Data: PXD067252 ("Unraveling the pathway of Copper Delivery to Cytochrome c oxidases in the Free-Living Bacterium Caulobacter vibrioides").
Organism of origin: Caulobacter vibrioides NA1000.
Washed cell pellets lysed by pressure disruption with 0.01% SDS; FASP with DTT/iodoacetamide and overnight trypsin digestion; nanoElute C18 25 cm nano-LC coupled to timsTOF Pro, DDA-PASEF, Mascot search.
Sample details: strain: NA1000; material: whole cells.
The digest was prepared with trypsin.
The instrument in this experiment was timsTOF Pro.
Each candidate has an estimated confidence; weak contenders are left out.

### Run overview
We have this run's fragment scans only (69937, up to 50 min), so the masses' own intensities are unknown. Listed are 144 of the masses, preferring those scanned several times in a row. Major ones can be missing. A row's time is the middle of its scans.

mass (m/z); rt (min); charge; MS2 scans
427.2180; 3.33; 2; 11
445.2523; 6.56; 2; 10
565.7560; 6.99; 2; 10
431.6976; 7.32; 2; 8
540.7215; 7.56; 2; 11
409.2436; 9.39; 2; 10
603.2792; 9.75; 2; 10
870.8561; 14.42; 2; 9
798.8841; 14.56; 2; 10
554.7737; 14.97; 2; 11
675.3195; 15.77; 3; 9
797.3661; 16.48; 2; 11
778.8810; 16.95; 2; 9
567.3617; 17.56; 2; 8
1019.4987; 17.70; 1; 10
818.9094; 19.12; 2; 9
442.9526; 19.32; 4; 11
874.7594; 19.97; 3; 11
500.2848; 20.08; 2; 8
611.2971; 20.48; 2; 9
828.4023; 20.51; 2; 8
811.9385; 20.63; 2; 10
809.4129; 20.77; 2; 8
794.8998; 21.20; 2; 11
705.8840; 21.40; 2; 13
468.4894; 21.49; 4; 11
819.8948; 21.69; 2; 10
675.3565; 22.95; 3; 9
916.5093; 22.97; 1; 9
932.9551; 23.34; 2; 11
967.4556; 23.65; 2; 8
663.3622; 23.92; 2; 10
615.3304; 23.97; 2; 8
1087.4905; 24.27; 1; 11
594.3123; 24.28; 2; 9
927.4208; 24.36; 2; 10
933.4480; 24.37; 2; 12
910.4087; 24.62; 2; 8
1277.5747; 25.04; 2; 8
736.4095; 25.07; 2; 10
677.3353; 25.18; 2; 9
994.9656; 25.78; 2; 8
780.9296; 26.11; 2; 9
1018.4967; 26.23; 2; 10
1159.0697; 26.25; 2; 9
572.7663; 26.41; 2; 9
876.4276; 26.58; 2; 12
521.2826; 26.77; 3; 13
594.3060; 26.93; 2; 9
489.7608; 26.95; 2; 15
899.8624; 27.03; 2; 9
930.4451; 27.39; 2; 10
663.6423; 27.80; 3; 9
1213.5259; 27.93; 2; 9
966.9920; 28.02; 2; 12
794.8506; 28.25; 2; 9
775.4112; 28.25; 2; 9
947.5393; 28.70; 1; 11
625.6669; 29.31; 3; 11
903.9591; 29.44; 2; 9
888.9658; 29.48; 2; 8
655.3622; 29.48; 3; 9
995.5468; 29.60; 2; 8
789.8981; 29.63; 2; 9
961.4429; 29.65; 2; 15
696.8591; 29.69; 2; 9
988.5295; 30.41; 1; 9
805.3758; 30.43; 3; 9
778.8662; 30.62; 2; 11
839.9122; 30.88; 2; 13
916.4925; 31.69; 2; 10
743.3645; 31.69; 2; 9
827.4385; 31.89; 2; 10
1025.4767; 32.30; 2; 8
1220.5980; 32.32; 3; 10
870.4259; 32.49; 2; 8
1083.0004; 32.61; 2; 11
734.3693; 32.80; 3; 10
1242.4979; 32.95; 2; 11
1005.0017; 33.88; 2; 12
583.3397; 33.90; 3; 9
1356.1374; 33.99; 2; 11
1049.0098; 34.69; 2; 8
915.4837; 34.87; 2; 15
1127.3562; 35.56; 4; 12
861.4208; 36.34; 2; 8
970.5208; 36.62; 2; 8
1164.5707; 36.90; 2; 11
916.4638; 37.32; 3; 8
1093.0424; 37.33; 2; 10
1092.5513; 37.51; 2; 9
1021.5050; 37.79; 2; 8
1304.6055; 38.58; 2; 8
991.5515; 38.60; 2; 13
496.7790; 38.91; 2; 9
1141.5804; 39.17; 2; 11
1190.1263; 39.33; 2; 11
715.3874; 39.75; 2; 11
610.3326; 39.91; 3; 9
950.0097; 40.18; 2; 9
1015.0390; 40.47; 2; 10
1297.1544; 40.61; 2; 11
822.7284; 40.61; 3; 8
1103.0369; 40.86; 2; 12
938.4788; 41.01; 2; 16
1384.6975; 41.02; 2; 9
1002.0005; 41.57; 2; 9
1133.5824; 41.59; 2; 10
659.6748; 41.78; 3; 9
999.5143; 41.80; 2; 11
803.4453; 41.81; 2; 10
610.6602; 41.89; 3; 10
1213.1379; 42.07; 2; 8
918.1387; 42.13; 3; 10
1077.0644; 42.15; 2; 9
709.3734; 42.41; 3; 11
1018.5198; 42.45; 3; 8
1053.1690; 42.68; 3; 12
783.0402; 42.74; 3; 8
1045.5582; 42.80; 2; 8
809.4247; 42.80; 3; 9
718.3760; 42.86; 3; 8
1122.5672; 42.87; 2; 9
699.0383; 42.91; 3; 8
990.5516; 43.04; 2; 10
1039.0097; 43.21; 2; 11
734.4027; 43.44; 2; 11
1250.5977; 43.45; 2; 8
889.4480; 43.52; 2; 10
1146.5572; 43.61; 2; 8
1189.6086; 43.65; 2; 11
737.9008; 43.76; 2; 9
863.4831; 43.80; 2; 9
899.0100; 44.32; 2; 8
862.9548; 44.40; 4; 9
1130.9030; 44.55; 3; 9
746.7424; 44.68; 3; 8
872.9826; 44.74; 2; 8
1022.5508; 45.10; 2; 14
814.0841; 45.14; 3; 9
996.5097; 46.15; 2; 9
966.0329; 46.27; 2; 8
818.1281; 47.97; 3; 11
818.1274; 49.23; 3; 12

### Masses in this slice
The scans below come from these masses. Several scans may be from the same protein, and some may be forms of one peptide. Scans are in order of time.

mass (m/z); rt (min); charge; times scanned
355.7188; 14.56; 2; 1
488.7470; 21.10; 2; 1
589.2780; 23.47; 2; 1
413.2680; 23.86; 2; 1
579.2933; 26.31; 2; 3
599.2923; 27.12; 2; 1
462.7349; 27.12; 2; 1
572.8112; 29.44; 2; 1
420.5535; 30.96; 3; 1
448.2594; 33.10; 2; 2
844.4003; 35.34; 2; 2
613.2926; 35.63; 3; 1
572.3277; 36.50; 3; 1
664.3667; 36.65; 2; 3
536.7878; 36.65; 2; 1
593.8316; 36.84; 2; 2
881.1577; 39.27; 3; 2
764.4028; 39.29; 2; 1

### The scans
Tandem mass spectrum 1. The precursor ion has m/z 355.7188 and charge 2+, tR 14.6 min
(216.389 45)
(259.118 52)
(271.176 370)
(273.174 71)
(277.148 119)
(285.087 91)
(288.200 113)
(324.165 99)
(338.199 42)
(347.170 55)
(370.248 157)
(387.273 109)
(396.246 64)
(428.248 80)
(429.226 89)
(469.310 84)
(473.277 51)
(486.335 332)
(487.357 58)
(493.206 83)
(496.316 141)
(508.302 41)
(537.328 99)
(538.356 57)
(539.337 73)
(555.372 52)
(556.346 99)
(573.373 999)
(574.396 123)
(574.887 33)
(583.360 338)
Match: none found

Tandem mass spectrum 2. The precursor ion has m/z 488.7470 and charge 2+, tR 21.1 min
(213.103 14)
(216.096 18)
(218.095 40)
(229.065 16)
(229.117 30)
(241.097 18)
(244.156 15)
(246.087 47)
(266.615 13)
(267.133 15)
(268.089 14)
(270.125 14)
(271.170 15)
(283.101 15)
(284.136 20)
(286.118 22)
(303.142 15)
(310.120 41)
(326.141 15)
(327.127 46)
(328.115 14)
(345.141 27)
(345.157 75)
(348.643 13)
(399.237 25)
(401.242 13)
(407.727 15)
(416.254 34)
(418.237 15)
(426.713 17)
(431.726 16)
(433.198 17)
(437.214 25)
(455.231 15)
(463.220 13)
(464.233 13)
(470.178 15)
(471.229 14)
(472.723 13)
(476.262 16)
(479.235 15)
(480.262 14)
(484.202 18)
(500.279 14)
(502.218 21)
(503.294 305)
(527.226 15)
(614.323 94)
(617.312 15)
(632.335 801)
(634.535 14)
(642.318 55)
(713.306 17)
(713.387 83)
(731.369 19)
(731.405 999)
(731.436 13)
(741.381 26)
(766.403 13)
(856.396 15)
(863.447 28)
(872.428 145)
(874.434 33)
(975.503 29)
Match: NMVESQIR (near certain, 99%)
Source protein: Protein-L-isoaspartate O-methyltransferase (CCNA_01378, A0A0H3C774)
What each peak is: 416.254 [y3]; 503.294 [y4]; 632.335 [y5]; 731.405 [y6]; 431.726 [y7²⁺]; 246.087 [b2]; 345.157 [b3]; 399.237 [y3-NH3]; 614.323 [y5-H2O]; 713.387 [y6-H2O]; 229.065 [b2-NH3]; 218.095 [a2]; 216.096 [int(SQ)]; 229.117 [int(VE)]; 327.127 [int(ESQ-H2O)]; 345.141 [int(ESQ)]

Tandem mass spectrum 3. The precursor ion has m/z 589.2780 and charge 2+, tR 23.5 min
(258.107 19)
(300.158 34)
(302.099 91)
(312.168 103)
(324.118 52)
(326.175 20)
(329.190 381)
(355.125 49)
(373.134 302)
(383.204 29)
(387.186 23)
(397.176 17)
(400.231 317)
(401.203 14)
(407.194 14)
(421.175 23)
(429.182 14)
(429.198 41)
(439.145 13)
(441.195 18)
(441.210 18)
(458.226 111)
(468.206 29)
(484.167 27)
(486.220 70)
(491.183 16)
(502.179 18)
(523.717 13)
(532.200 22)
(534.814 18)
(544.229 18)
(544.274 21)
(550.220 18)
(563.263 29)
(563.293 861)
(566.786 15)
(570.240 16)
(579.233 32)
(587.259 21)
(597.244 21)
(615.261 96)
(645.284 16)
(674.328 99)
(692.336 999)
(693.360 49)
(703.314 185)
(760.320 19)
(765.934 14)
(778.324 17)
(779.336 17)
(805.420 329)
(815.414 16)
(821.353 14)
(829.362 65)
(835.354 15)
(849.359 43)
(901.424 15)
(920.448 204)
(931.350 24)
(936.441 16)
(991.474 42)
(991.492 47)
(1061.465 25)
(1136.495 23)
Match: ADADIEYAPGR (near certain, 99%)
Source protein: Protein-L-isoaspartate O-methyltransferase (CCNA_01378, A0A0H3C774)
What each peak is: 329.190 [y3]; 400.231 [y4]; 563.293 [y5]; 692.336 [y6]; 805.420 [y7]; 920.448 [y8]; 991.492 [y9]; 258.107 [b3]; 373.134 [b4]; 486.220 [b5]; 615.261 [b6]; 778.324 [b7]; 849.359 [b8]; 312.168 [y3-NH3]; 383.204 [y4-NH3]; 674.328 [y6-H2O]; 355.125 [b4-H2O]; 468.206 [b5-H2O]; 597.244 [b6-H2O]; 760.320 [b7-H2O]; 458.226 [a5]; 300.158 [int(ADI)]; 302.099 [int(DAD)]; 429.198 [int(ADIE)]

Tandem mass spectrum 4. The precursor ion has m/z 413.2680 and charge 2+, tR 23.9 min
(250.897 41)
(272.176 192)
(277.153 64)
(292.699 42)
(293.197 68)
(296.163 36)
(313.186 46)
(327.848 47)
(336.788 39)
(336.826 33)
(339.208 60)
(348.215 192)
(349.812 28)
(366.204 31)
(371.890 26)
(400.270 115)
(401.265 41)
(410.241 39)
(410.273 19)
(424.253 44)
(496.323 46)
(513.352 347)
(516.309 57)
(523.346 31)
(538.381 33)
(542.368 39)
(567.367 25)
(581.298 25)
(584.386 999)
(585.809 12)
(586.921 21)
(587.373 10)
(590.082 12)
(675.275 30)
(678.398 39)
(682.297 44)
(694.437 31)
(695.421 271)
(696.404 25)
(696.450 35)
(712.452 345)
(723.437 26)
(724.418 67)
Match: LQALKPR (near certain, 99%)
Source protein: Protein-L-isoaspartate O-methyltransferase (CCNA_01378, A0A0H3C774)
What each peak is: 272.176 [y2]; 400.270 [y3]; 513.352 [y4]; 584.386 [y5]; 292.699 [y5²⁺]; 712.452 [y6]; 313.186 [b3]; 496.323 [y4-NH3]; 567.367 [y5-NH3]; 695.421 [y6-NH3]; 348.215 [y6-NH3²⁺]; 296.163 [b3-NH3]

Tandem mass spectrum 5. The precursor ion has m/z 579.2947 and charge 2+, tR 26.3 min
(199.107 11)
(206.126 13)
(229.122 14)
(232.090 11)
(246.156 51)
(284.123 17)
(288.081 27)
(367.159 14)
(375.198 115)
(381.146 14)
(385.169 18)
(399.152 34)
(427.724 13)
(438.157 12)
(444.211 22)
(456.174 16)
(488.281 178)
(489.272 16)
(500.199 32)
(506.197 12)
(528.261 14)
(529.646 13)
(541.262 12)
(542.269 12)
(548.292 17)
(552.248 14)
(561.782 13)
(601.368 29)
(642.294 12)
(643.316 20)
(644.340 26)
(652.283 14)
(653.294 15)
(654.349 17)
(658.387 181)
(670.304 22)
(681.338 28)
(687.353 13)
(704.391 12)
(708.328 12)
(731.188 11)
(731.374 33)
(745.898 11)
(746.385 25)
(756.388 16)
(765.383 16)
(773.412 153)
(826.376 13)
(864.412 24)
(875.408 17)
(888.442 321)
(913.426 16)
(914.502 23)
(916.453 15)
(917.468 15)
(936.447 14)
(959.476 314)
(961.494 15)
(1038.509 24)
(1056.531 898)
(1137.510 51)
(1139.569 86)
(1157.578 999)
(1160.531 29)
Match: TPADDGLIEAR (near certain, 99%)
Source protein: Uncharacterized protein (CCNA_02217, A0A0H3CBH3)
What each peak is: 246.156 [y2]; 375.198 [y3]; 488.281 [y4]; 601.368 [y5]; 658.387 [y6]; 773.412 [y7]; 888.442 [y8]; 959.476 [y9]; 1056.531 [y10]; 199.107 [b2]; 385.169 [b4]; 500.199 [b5]; 670.304 [b7]; 756.388 [y7-NH3]; 367.159 [b4-H2O]; 765.383 [b8-H2O]; 1157.578 [precursor]; 284.123 [int(PAD)]; 288.081 [int(DDG)]; 399.152 [int(PADD)]; 456.174 [int(PADDG)]

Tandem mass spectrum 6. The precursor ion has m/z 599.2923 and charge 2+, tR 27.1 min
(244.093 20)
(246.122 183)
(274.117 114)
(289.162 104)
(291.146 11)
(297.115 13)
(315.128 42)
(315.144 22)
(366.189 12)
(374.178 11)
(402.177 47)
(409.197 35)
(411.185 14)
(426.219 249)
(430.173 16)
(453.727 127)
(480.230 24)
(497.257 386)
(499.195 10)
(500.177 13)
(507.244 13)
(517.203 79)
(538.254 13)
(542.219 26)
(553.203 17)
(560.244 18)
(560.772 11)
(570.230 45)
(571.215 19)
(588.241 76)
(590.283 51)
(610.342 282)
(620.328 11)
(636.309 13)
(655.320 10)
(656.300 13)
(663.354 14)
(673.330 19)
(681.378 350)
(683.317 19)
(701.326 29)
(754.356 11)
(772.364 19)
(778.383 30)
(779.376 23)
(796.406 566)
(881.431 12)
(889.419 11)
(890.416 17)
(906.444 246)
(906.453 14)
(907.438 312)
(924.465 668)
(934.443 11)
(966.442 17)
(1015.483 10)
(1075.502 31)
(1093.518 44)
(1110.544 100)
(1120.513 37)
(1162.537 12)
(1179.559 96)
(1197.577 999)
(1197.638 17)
Match: SWQDALAHGGR (near certain, 99%)
Source protein: Protein-L-isoaspartate O-methyltransferase (CCNA_01378, A0A0H3C774)
What each peak is: 289.162 [y3]; 426.219 [y4]; 497.257 [y5]; 610.342 [y6]; 681.378 [y7]; 796.406 [y8]; 924.465 [y9]; 1110.544 [y10]; 274.117 [b2]; 402.177 [b3]; 517.203 [b4]; 588.241 [b5]; 701.326 [b6]; 772.364 [b7]; 966.442 [b9]; 409.197 [y4-NH3]; 480.230 [y5-NH3]; 779.376 [y8-NH3]; 906.453 [y9-H2O]; 907.438 [y9-NH3]; 453.727 [y9-H2O²⁺]; 1093.518 [y10-NH3]; 499.195 [b4-H2O]; 500.177 [b4-NH3]; 570.230 [b5-H2O]; 571.215 [b5-NH3]; 683.317 [b6-H2O]; 754.356 [b7-H2O]; 246.122 [a2]; 374.178 [a3]; 560.244 [a5]; 673.330 [a6]; 590.283 [precursor-H2O²⁺]; 1197.577 [precursor]; 244.093 [int(QD)]; 315.128 [int(QDA)]; 315.144 [int(WQ)]; 430.173 [int(WQD)]

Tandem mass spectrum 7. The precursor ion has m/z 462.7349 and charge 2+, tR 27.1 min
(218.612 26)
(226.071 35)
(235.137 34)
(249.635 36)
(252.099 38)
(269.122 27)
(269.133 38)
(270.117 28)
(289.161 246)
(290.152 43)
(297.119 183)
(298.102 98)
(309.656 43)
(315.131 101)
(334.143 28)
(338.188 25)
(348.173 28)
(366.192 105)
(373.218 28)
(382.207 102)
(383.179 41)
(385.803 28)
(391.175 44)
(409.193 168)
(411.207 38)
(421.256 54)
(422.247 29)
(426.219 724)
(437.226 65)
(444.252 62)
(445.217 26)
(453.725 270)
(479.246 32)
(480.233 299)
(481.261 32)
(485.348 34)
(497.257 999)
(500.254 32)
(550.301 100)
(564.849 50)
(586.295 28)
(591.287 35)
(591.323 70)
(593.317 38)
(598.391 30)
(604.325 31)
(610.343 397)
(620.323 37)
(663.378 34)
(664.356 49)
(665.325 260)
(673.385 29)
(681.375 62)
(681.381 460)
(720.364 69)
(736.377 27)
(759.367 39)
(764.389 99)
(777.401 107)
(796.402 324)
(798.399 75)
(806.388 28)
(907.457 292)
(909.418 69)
Relative to scan 6, this peptide measures about 273.11 Da lighter. Shared peaks include that scan's y3, y4, y5, y6, y7 and y8. Shifted by that mass: that scan's b5 to 315.131 (b3 here).
Match: QDALAHGGR (near certain, 99%)
Source protein: Protein-L-isoaspartate O-methyltransferase (CCNA_01378, A0A0H3C774)
What each peak is: 289.161 [y3]; 426.219 [y4]; 497.257 [y5]; 610.343 [y6]; 681.381 [y7]; 796.402 [y8]; 315.131 [b3]; 409.193 [y4-NH3]; 480.233 [y5-NH3]; 593.317 [y6-NH3]; 664.356 [y7-NH3]; 297.119 [b3-H2O]; 298.102 [b3-NH3]; 309.656 [b6-H2O²⁺]; 453.725 [precursor-H2O²⁺]

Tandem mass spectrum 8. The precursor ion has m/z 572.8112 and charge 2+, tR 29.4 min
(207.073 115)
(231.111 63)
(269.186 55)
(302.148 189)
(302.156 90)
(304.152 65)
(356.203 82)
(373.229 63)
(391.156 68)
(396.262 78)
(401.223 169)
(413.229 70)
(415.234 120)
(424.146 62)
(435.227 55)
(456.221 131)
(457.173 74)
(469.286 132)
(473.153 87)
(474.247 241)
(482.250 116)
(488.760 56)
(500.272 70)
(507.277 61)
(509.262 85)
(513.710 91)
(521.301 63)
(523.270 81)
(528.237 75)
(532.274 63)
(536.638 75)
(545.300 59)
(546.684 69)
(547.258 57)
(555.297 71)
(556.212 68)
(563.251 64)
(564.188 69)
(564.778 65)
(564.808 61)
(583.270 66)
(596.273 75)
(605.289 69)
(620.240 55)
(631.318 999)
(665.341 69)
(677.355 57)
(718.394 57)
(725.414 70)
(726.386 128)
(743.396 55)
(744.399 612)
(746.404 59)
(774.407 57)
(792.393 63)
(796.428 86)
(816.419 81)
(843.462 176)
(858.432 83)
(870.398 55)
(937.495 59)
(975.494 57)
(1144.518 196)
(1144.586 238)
Match: VAMVIGTPGGSR (very likely, 90%)
Source protein: Glutathione hydrolase proenzyme (CCNA_00103, A0A0H3C2R7)
What each peak is: 631.318 [y7]; 744.399 [y8]; 843.462 [y9]; 523.270 [y11²⁺]; 302.156 [b3]; 401.223 [b4]; 302.148 [y3-NH3]; 456.221 [y5-NH3]; 726.386 [y8-H2O]; 413.229 [y9-H2O²⁺]; 373.229 [a4]

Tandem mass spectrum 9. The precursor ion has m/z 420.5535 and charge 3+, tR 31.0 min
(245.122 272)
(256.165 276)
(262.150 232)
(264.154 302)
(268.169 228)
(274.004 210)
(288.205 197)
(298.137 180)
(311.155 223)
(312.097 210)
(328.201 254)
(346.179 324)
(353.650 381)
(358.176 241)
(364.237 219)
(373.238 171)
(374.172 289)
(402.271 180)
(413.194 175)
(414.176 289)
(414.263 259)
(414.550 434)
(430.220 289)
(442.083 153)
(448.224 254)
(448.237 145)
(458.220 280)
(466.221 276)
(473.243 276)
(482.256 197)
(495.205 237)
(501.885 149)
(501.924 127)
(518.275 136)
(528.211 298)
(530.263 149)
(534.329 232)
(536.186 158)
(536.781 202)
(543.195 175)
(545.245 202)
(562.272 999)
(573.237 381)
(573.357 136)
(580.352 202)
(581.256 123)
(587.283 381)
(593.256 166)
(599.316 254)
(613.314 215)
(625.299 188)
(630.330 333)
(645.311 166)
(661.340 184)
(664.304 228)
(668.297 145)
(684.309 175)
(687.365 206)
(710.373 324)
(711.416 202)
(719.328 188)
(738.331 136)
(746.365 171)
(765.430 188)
Match: PKPFEVNWSR (very likely, 90%)
Source protein: Epoxide hydrolase (CCNA_03188, A0A0H3CE67)
What each peak is: 262.150 [y2]; 448.224 [y3]; 562.272 [y4]; 661.340 [y5]; 599.316 [b5]; 245.122 [y2-NH3]; 430.220 [y3-H2O]; 545.245 [y4-NH3]; 414.550 [precursor-H2O³⁺]; 630.330 [precursor²⁺]; 374.172 [int(PFE)]; 587.283 [int(PFEVN)]

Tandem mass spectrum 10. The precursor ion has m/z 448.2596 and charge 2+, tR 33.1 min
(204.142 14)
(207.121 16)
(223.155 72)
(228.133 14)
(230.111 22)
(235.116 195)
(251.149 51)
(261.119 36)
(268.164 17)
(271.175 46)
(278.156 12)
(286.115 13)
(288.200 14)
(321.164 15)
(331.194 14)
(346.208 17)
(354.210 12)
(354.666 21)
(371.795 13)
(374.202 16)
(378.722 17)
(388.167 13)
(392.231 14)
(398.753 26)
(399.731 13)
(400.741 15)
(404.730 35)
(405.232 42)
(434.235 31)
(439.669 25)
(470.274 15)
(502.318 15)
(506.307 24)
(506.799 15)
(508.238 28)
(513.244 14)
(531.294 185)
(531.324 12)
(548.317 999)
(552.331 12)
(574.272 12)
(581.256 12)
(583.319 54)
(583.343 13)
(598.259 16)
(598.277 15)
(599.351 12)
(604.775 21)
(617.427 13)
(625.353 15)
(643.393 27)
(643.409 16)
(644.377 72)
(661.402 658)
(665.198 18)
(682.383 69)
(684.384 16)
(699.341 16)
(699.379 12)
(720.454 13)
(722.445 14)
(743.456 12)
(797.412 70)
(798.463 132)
Match: PHLPYIR (very likely, 90%)
Source protein: Anti-anti sigma factor/receiver protein PhyR (phyR, A0A0H3CBZ6)
What each peak is: 288.200 [y2]; 548.317 [y4]; 661.402 [y5]; 798.463 [y6]; 399.731 [y6²⁺]; 235.116 [b2]; 271.175 [y2-NH3]; 434.235 [y3-NH3]; 531.294 [y4-NH3]; 644.377 [y5-NH3]; 207.121 [a2]; 223.155 [int(HL-CO)]; 251.149 [int(HL)]; 261.119 [int(PY)]; 374.202 [int(LPY)]

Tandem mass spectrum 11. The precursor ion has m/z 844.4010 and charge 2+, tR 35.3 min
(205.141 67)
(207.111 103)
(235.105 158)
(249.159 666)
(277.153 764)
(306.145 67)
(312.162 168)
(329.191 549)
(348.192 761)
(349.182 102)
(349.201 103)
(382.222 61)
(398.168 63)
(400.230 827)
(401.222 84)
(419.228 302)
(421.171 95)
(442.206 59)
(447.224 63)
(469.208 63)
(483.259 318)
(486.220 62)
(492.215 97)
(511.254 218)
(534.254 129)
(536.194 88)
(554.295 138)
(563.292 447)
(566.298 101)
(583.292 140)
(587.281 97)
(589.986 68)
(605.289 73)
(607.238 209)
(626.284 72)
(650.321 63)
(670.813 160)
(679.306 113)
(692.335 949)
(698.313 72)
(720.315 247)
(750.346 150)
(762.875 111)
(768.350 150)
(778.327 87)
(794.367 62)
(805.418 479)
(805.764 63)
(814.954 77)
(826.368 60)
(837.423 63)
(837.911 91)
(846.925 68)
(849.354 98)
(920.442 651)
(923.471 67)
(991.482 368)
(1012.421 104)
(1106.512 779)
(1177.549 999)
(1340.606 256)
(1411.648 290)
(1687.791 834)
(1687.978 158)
Relative to scan 3, the neutral mass is about 510.25 Da heavier. Recurring here: that scan's y3, y4, y5, y6, y7, y8 and y9. Moved by the same mass: that scan's b3 to 768.350 (b7 here).
Match: YLAYADADIEYAPGR (near certain, 99%)
Source protein: Protein-L-isoaspartate O-methyltransferase (CCNA_01378, A0A0H3C774)
What each peak is: 329.191 [y3]; 400.230 [y4]; 563.292 [y5]; 692.335 [y6]; 805.418 [y7]; 920.442 [y8]; 991.482 [y9]; 1106.512 [y10]; 1177.549 [y11]; 1340.606 [y12]; 670.813 [y12²⁺]; 1411.648 [y13]; 762.875 [y14²⁺]; 277.153 [b2]; 348.192 [b3]; 511.254 [b4]; 768.350 [b7]; 312.162 [y3-NH3]; 382.222 [y4-H2O]; 679.306 [b6-H2O]; 750.346 [b7-H2O]; 249.159 [a2]; 483.259 [a4]; 1687.791 [precursor]; 207.111 [int(AY-CO)]; 235.105 [int(AY)]; 306.145 [int(AYA)]; 419.228 [int(LAYA)]; 421.171 [int(AYAD)]

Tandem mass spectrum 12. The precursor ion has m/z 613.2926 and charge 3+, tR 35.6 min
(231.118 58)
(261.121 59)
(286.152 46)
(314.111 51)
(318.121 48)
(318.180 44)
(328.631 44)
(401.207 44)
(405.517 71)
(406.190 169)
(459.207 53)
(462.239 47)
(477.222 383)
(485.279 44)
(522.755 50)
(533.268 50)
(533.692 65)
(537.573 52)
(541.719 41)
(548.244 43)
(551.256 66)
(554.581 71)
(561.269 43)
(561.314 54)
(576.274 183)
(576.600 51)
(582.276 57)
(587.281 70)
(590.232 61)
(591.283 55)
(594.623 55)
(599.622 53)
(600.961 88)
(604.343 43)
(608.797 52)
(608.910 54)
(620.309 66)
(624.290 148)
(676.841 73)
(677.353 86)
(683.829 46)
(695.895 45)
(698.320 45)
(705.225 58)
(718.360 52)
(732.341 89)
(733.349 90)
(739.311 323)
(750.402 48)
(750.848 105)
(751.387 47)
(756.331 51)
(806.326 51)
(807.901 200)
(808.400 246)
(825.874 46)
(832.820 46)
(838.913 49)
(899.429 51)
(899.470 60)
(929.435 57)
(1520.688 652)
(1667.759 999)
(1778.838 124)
Match: GLFGGRPVDAEDFAAC(cam)R (near certain, 99%)
Source protein: Protein-glutamine gamma-glutamyltransferase-like C-terminal domain-containing protein (CCNA_03887, A0A0H3IA71)
What each peak is: 406.190 [y3]; 477.222 [y4]; 624.290 [y5]; 739.311 [y6]; 732.341 [y13²⁺]; 1520.688 [y14]; 1667.759 [y15]; 318.180 [b3]; 899.470 [b9]; 318.121 [y2-NH3]; 825.874 [y15-NH3²⁺]; 286.152 [b6-NH3²⁺]

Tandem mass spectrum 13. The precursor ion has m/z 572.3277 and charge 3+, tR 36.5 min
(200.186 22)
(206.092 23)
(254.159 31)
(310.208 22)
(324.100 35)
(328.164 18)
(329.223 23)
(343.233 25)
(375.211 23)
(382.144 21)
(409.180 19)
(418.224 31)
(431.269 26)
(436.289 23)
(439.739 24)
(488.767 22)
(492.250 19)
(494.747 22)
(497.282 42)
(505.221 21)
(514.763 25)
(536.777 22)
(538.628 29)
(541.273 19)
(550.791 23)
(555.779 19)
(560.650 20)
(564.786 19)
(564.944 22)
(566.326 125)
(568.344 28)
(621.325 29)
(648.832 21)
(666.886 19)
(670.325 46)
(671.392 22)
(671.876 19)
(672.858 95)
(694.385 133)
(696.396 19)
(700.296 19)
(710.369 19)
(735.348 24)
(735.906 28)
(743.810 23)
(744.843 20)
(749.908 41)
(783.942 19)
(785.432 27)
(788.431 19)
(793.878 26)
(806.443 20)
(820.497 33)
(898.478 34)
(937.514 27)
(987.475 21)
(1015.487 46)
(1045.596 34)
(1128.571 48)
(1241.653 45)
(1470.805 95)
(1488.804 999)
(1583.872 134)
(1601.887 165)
Match: LLTGERPEPTFLITK (toss-up, 45%) or anything else (toss-up, 55%)
Source protein: Anti-anti sigma factor/receiver protein PhyR (phyR, A0A0H3CBZ6), if the peptide is right
What each peak is: 1045.596 [y9]; 694.385 [y12²⁺]; 1488.804 [y13]; 1601.887 [y14]; 1241.653 [b11]; 621.325 [b11²⁺]; 343.233 [y3-H2O]; 1470.805 [y13-H2O]; 735.906 [y13-H2O²⁺]; 1583.872 [y14-H2O]; 310.208 [b3-H2O]; 439.739 [b8-H2O²⁺]; 488.767 [b9-NH3²⁺]; 566.326 [precursor-H2O³⁺]

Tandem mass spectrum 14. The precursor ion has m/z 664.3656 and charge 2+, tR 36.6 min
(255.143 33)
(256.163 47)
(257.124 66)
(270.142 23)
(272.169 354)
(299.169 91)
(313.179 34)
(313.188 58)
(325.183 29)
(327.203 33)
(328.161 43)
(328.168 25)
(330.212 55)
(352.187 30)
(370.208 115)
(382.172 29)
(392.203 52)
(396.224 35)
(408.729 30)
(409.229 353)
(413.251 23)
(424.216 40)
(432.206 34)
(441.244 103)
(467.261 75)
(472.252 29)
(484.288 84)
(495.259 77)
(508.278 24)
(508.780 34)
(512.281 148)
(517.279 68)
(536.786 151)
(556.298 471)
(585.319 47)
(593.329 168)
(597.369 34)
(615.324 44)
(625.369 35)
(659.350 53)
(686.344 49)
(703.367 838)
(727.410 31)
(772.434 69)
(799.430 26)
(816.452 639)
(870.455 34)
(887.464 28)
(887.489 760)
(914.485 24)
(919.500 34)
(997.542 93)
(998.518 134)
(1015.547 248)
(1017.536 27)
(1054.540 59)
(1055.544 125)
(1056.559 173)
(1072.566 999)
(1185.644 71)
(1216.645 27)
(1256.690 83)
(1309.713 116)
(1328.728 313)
Match: AAIGQALFFHPR (near certain, 99%)
Source protein: Anti-anti sigma factor/receiver protein PhyR (phyR, A0A0H3CBZ6)
What each peak is: 272.169 [y2]; 409.229 [y3]; 556.298 [y4]; 703.367 [y5]; 816.452 [y6]; 408.729 [y6²⁺]; 887.489 [y7]; 1015.547 [y8]; 508.278 [y8²⁺]; 1072.566 [y9]; 536.786 [y9²⁺]; 1185.644 [y10]; 593.329 [y10²⁺]; 1256.690 [y11]; 256.163 [b3]; 313.188 [b4]; 441.244 [b5]; 512.281 [b6]; 625.369 [b7]; 772.434 [b8]; 919.500 [b9]; 1056.559 [b10]; 255.143 [y2-NH3]; 392.203 [y3-NH3]; 686.344 [y5-NH3]; 799.430 [y6-NH3]; 870.455 [y7-NH3]; 998.518 [y8-NH3]; 1055.544 [y9-NH3]; 424.216 [b5-NH3]; 495.259 [b6-NH3]; 413.251 [a5]; 484.288 [a6]; 597.369 [a7]; 257.124 [int(GQA)]; 299.169 [int(IGQ)]; 370.208 [int(AIGQ)]

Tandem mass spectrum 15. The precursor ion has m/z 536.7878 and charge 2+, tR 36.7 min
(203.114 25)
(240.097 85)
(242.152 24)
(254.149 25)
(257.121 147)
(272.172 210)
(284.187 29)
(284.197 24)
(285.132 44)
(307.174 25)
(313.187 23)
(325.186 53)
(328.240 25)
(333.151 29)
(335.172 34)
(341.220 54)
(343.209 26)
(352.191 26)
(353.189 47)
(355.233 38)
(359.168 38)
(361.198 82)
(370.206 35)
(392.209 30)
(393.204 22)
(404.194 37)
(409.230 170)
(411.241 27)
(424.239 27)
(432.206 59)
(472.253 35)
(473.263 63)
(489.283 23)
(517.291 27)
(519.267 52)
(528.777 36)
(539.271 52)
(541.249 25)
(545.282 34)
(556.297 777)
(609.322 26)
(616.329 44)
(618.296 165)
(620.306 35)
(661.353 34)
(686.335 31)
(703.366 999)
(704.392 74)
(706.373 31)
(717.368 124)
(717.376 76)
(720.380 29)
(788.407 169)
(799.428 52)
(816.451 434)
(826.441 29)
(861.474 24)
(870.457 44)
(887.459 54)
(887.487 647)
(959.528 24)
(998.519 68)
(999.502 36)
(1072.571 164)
Compared with scan 14, this peptide measures about 255.16 Da lighter. Shared peaks include scan 14's y2, y3, y4, y5, y6 and y7. Moved by the same mass: scan 14's b6 to 257.121 (b3 here), b7 to 370.206 (b4 here).
Match: GQALFFHPR (near certain, 99%)
Source protein: Anti-anti sigma factor/receiver protein PhyR (phyR, A0A0H3CBZ6)
What each peak is: 272.172 [y2]; 409.230 [y3]; 556.297 [y4]; 703.366 [y5]; 352.191 [y5²⁺]; 816.451 [y6]; 887.487 [y7]; 257.121 [b3]; 370.206 [b4]; 539.271 [y4-NH3]; 686.335 [y5-NH3]; 799.428 [y6-NH3]; 870.457 [y7-NH3]; 998.519 [y8-NH3]; 240.097 [b3-NH3]; 1072.571 [precursor]; 285.132 [int(FH)]; 313.187 [int(QAL)]; 545.282 [int(LFFH)]

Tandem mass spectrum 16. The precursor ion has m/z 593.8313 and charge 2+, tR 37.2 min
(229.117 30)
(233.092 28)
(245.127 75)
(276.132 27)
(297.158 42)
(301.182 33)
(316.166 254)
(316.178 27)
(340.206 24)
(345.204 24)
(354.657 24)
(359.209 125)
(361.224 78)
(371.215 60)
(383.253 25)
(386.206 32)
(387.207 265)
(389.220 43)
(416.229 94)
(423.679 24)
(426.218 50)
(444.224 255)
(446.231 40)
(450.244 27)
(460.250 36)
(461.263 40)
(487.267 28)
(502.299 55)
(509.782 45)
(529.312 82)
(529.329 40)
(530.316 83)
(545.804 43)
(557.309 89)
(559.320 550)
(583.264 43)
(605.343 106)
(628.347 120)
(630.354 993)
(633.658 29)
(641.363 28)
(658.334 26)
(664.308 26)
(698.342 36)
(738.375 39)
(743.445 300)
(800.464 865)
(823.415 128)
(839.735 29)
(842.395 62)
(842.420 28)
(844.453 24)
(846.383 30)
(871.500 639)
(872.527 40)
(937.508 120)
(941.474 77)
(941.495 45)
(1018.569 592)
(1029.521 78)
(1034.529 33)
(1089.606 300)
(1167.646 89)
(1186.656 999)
Match: PAFAGIAGVVER (near certain, 99%)
Source protein: Protein-glutamine gamma-glutamyltransferase-like C-terminal domain-containing protein (CCNA_03887, A0A0H3IA71)
What each peak is: 502.299 [y4]; 559.320 [y5]; 630.354 [y6]; 743.445 [y7]; 800.464 [y8]; 871.500 [y9]; 1018.569 [y10]; 1089.606 [y11]; 316.166 [b3]; 387.207 [b4]; 444.224 [b5]; 557.309 [b6]; 628.347 [b7]; 386.206 [y3-NH3]; 426.218 [b5-H2O]; 359.209 [a4]; 416.229 [a5]; 529.312 [a6]; 1186.656 [precursor]; 229.117 [int(VE)]; 276.132 [int(FAG)]; 389.220 [int(FAGI)]

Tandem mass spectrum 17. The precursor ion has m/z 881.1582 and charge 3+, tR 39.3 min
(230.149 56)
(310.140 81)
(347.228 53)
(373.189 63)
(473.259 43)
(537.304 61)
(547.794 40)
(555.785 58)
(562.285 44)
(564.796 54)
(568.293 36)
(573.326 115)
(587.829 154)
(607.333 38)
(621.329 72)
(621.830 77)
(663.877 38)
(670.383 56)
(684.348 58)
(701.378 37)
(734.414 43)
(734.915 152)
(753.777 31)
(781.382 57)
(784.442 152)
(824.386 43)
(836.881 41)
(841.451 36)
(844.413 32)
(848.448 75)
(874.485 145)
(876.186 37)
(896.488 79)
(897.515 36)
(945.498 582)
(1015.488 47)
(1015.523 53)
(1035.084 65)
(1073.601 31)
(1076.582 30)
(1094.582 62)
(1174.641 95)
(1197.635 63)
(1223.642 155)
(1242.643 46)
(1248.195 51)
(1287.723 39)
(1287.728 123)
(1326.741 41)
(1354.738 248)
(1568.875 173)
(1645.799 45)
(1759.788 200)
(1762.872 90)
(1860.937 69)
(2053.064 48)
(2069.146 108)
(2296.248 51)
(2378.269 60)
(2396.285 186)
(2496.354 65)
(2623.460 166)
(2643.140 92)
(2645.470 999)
Match: LLTGERPEPTFLITKPFQPETVK (near certain, 99%)
Source protein: Anti-anti sigma factor/receiver protein PhyR (phyR, A0A0H3CBZ6)
What each peak is: 347.228 [y3]; 573.326 [y5]; 701.378 [y6]; 848.448 [y7]; 945.498 [y8]; 473.259 [y8²⁺]; 1073.601 [y9]; 537.304 [y9²⁺]; 1174.641 [y10]; 587.829 [y10²⁺]; 1287.728 [y11]; 670.383 [b6]; 896.488 [b8]; 1094.582 [b10]; 547.794 [b10²⁺]; 621.329 [b11²⁺]; 1354.738 [b12]; 734.414 [b13²⁺]; 1568.875 [b14]; 897.515 [b16²⁺]; 2069.146 [b18]; 1035.084 [b18²⁺]; 2396.285 [b21]; 1248.195 [b22²⁺]; 684.348 [y6-NH3]; 2296.248 [y20-H2O]; 1076.582 [b10-H2O]; 1223.642 [b11-H2O]; 2378.269 [b21-H2O]; 1326.741 [a12]; 230.149 [int(TK)]; 373.189 [int(PFQ)]; 621.830 [b11²⁺ M+1]

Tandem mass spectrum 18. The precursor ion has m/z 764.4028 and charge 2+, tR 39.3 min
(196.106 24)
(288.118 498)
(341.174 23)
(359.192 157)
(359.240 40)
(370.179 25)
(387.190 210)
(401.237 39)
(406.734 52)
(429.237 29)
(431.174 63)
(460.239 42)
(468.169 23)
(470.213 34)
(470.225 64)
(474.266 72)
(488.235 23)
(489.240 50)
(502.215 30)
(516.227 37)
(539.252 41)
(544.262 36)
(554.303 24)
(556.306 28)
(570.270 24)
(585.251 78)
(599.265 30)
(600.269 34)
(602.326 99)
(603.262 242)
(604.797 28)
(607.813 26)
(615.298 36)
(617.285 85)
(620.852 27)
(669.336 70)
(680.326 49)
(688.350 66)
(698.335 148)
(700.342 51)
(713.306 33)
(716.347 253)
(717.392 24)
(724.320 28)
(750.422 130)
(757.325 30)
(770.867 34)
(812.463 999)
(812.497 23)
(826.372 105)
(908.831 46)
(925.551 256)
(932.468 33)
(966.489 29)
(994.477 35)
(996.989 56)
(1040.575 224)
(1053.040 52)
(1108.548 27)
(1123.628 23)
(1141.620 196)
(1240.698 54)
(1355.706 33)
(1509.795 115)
Match: TADVTDLPLQDALR (near certain, 99%)
Source protein: Protein-L-isoaspartate O-methyltransferase (CCNA_01378, A0A0H3C774)
What each peak is: 359.240 [y3]; 474.266 [y4]; 602.326 [y5]; 812.463 [y7]; 406.734 [y7²⁺]; 925.551 [y8]; 1040.575 [y9]; 1141.620 [y10]; 1240.698 [y11]; 620.852 [y11²⁺]; 1355.706 [y12]; 288.118 [b3]; 387.190 [b4]; 488.235 [b5]; 603.262 [b6]; 716.347 [b7]; 470.225 [b5-H2O]; 585.251 [b6-H2O]; 698.335 [b7-H2O]; 359.192 [a4]; 460.239 [a5]; 688.350 [a7]; 429.237 [int(VTDL)]; 431.174 [int(DVTD)]

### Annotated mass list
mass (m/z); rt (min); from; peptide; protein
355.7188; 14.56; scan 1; unassigned; -
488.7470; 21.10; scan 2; NMVESQIR; Protein-L-isoaspartate O-methyltransferase (A0A0H3C774)
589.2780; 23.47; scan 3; ADADIEYAPGR; Protein-L-isoaspartate O-methyltransferase (A0A0H3C774)
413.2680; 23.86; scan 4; LQALKPR; Protein-L-isoaspartate O-methyltransferase (A0A0H3C774)
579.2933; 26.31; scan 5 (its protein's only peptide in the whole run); TPADDGLIEAR; Uncharacterized protein (A0A0H3CBH3) (rests on one peptide)
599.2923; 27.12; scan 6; SWQDALAHGGR; Protein-L-isoaspartate O-methyltransferase (A0A0H3C774)
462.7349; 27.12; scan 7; QDALAHGGR; Protein-L-isoaspartate O-methyltransferase (A0A0H3C774)
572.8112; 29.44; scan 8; VAMVIGTPGGSR; Glutathione hydrolase proenzyme (A0A0H3C2R7)
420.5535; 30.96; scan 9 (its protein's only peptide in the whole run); PKPFEVNWSR; Epoxide hydrolase (A0A0H3CE67) (rests on one peptide)
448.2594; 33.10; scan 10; PHLPYIR; phyR
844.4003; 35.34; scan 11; YLAYADADIEYAPGR; Protein-L-isoaspartate O-methyltransferase (A0A0H3C774)
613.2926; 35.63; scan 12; GLFGGRPVDAEDFAAC(cam)R; Protein-glutamine gamma-glutamyltransferase-like C-terminal domain-containing protein (A0A0H3IA71)
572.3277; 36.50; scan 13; LLTGERPEPTFLITK (only a guess); phyR, if the peptide is right
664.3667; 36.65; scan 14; AAIGQALFFHPR; phyR
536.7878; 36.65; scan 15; GQALFFHPR; phyR
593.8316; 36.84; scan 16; PAFAGIAGVVER; Protein-glutamine gamma-glutamyltransferase-like C-terminal domain-containing protein (A0A0H3IA71)
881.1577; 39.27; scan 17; LLTGERPEPTFLITKPFQPETVK; phyR
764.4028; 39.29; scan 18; TADVTDLPLQDALR; Protein-L-isoaspartate O-methyltransferase (A0A0H3C774)

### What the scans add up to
- Scans 2, 3, 4, 6, 7, 11 and 18: 7 peptides of Protein-L-isoaspartate O-methyltransferase (CCNA_01378, A0A0H3C774). These scans cover residues 11-32, 46-60, 72-78 and 133-143 of its 190 residues.
- Scans 10, 14, 15 and 17: 4 peptides of Anti-anti sigma factor/receiver protein PhyR (phyR, A0A0H3CBZ6). These scans cover residues 9-15 and 226-260 of its 266 residues. Scan 13 may belong here too.
- Scans 12 and 16: 2 peptides of Protein-glutamine gamma-glutamyltransferase-like C-terminal domain-containing protein (CCNA_03887, A0A0H3IA71). These scans cover residues 166-194 of its 208 residues.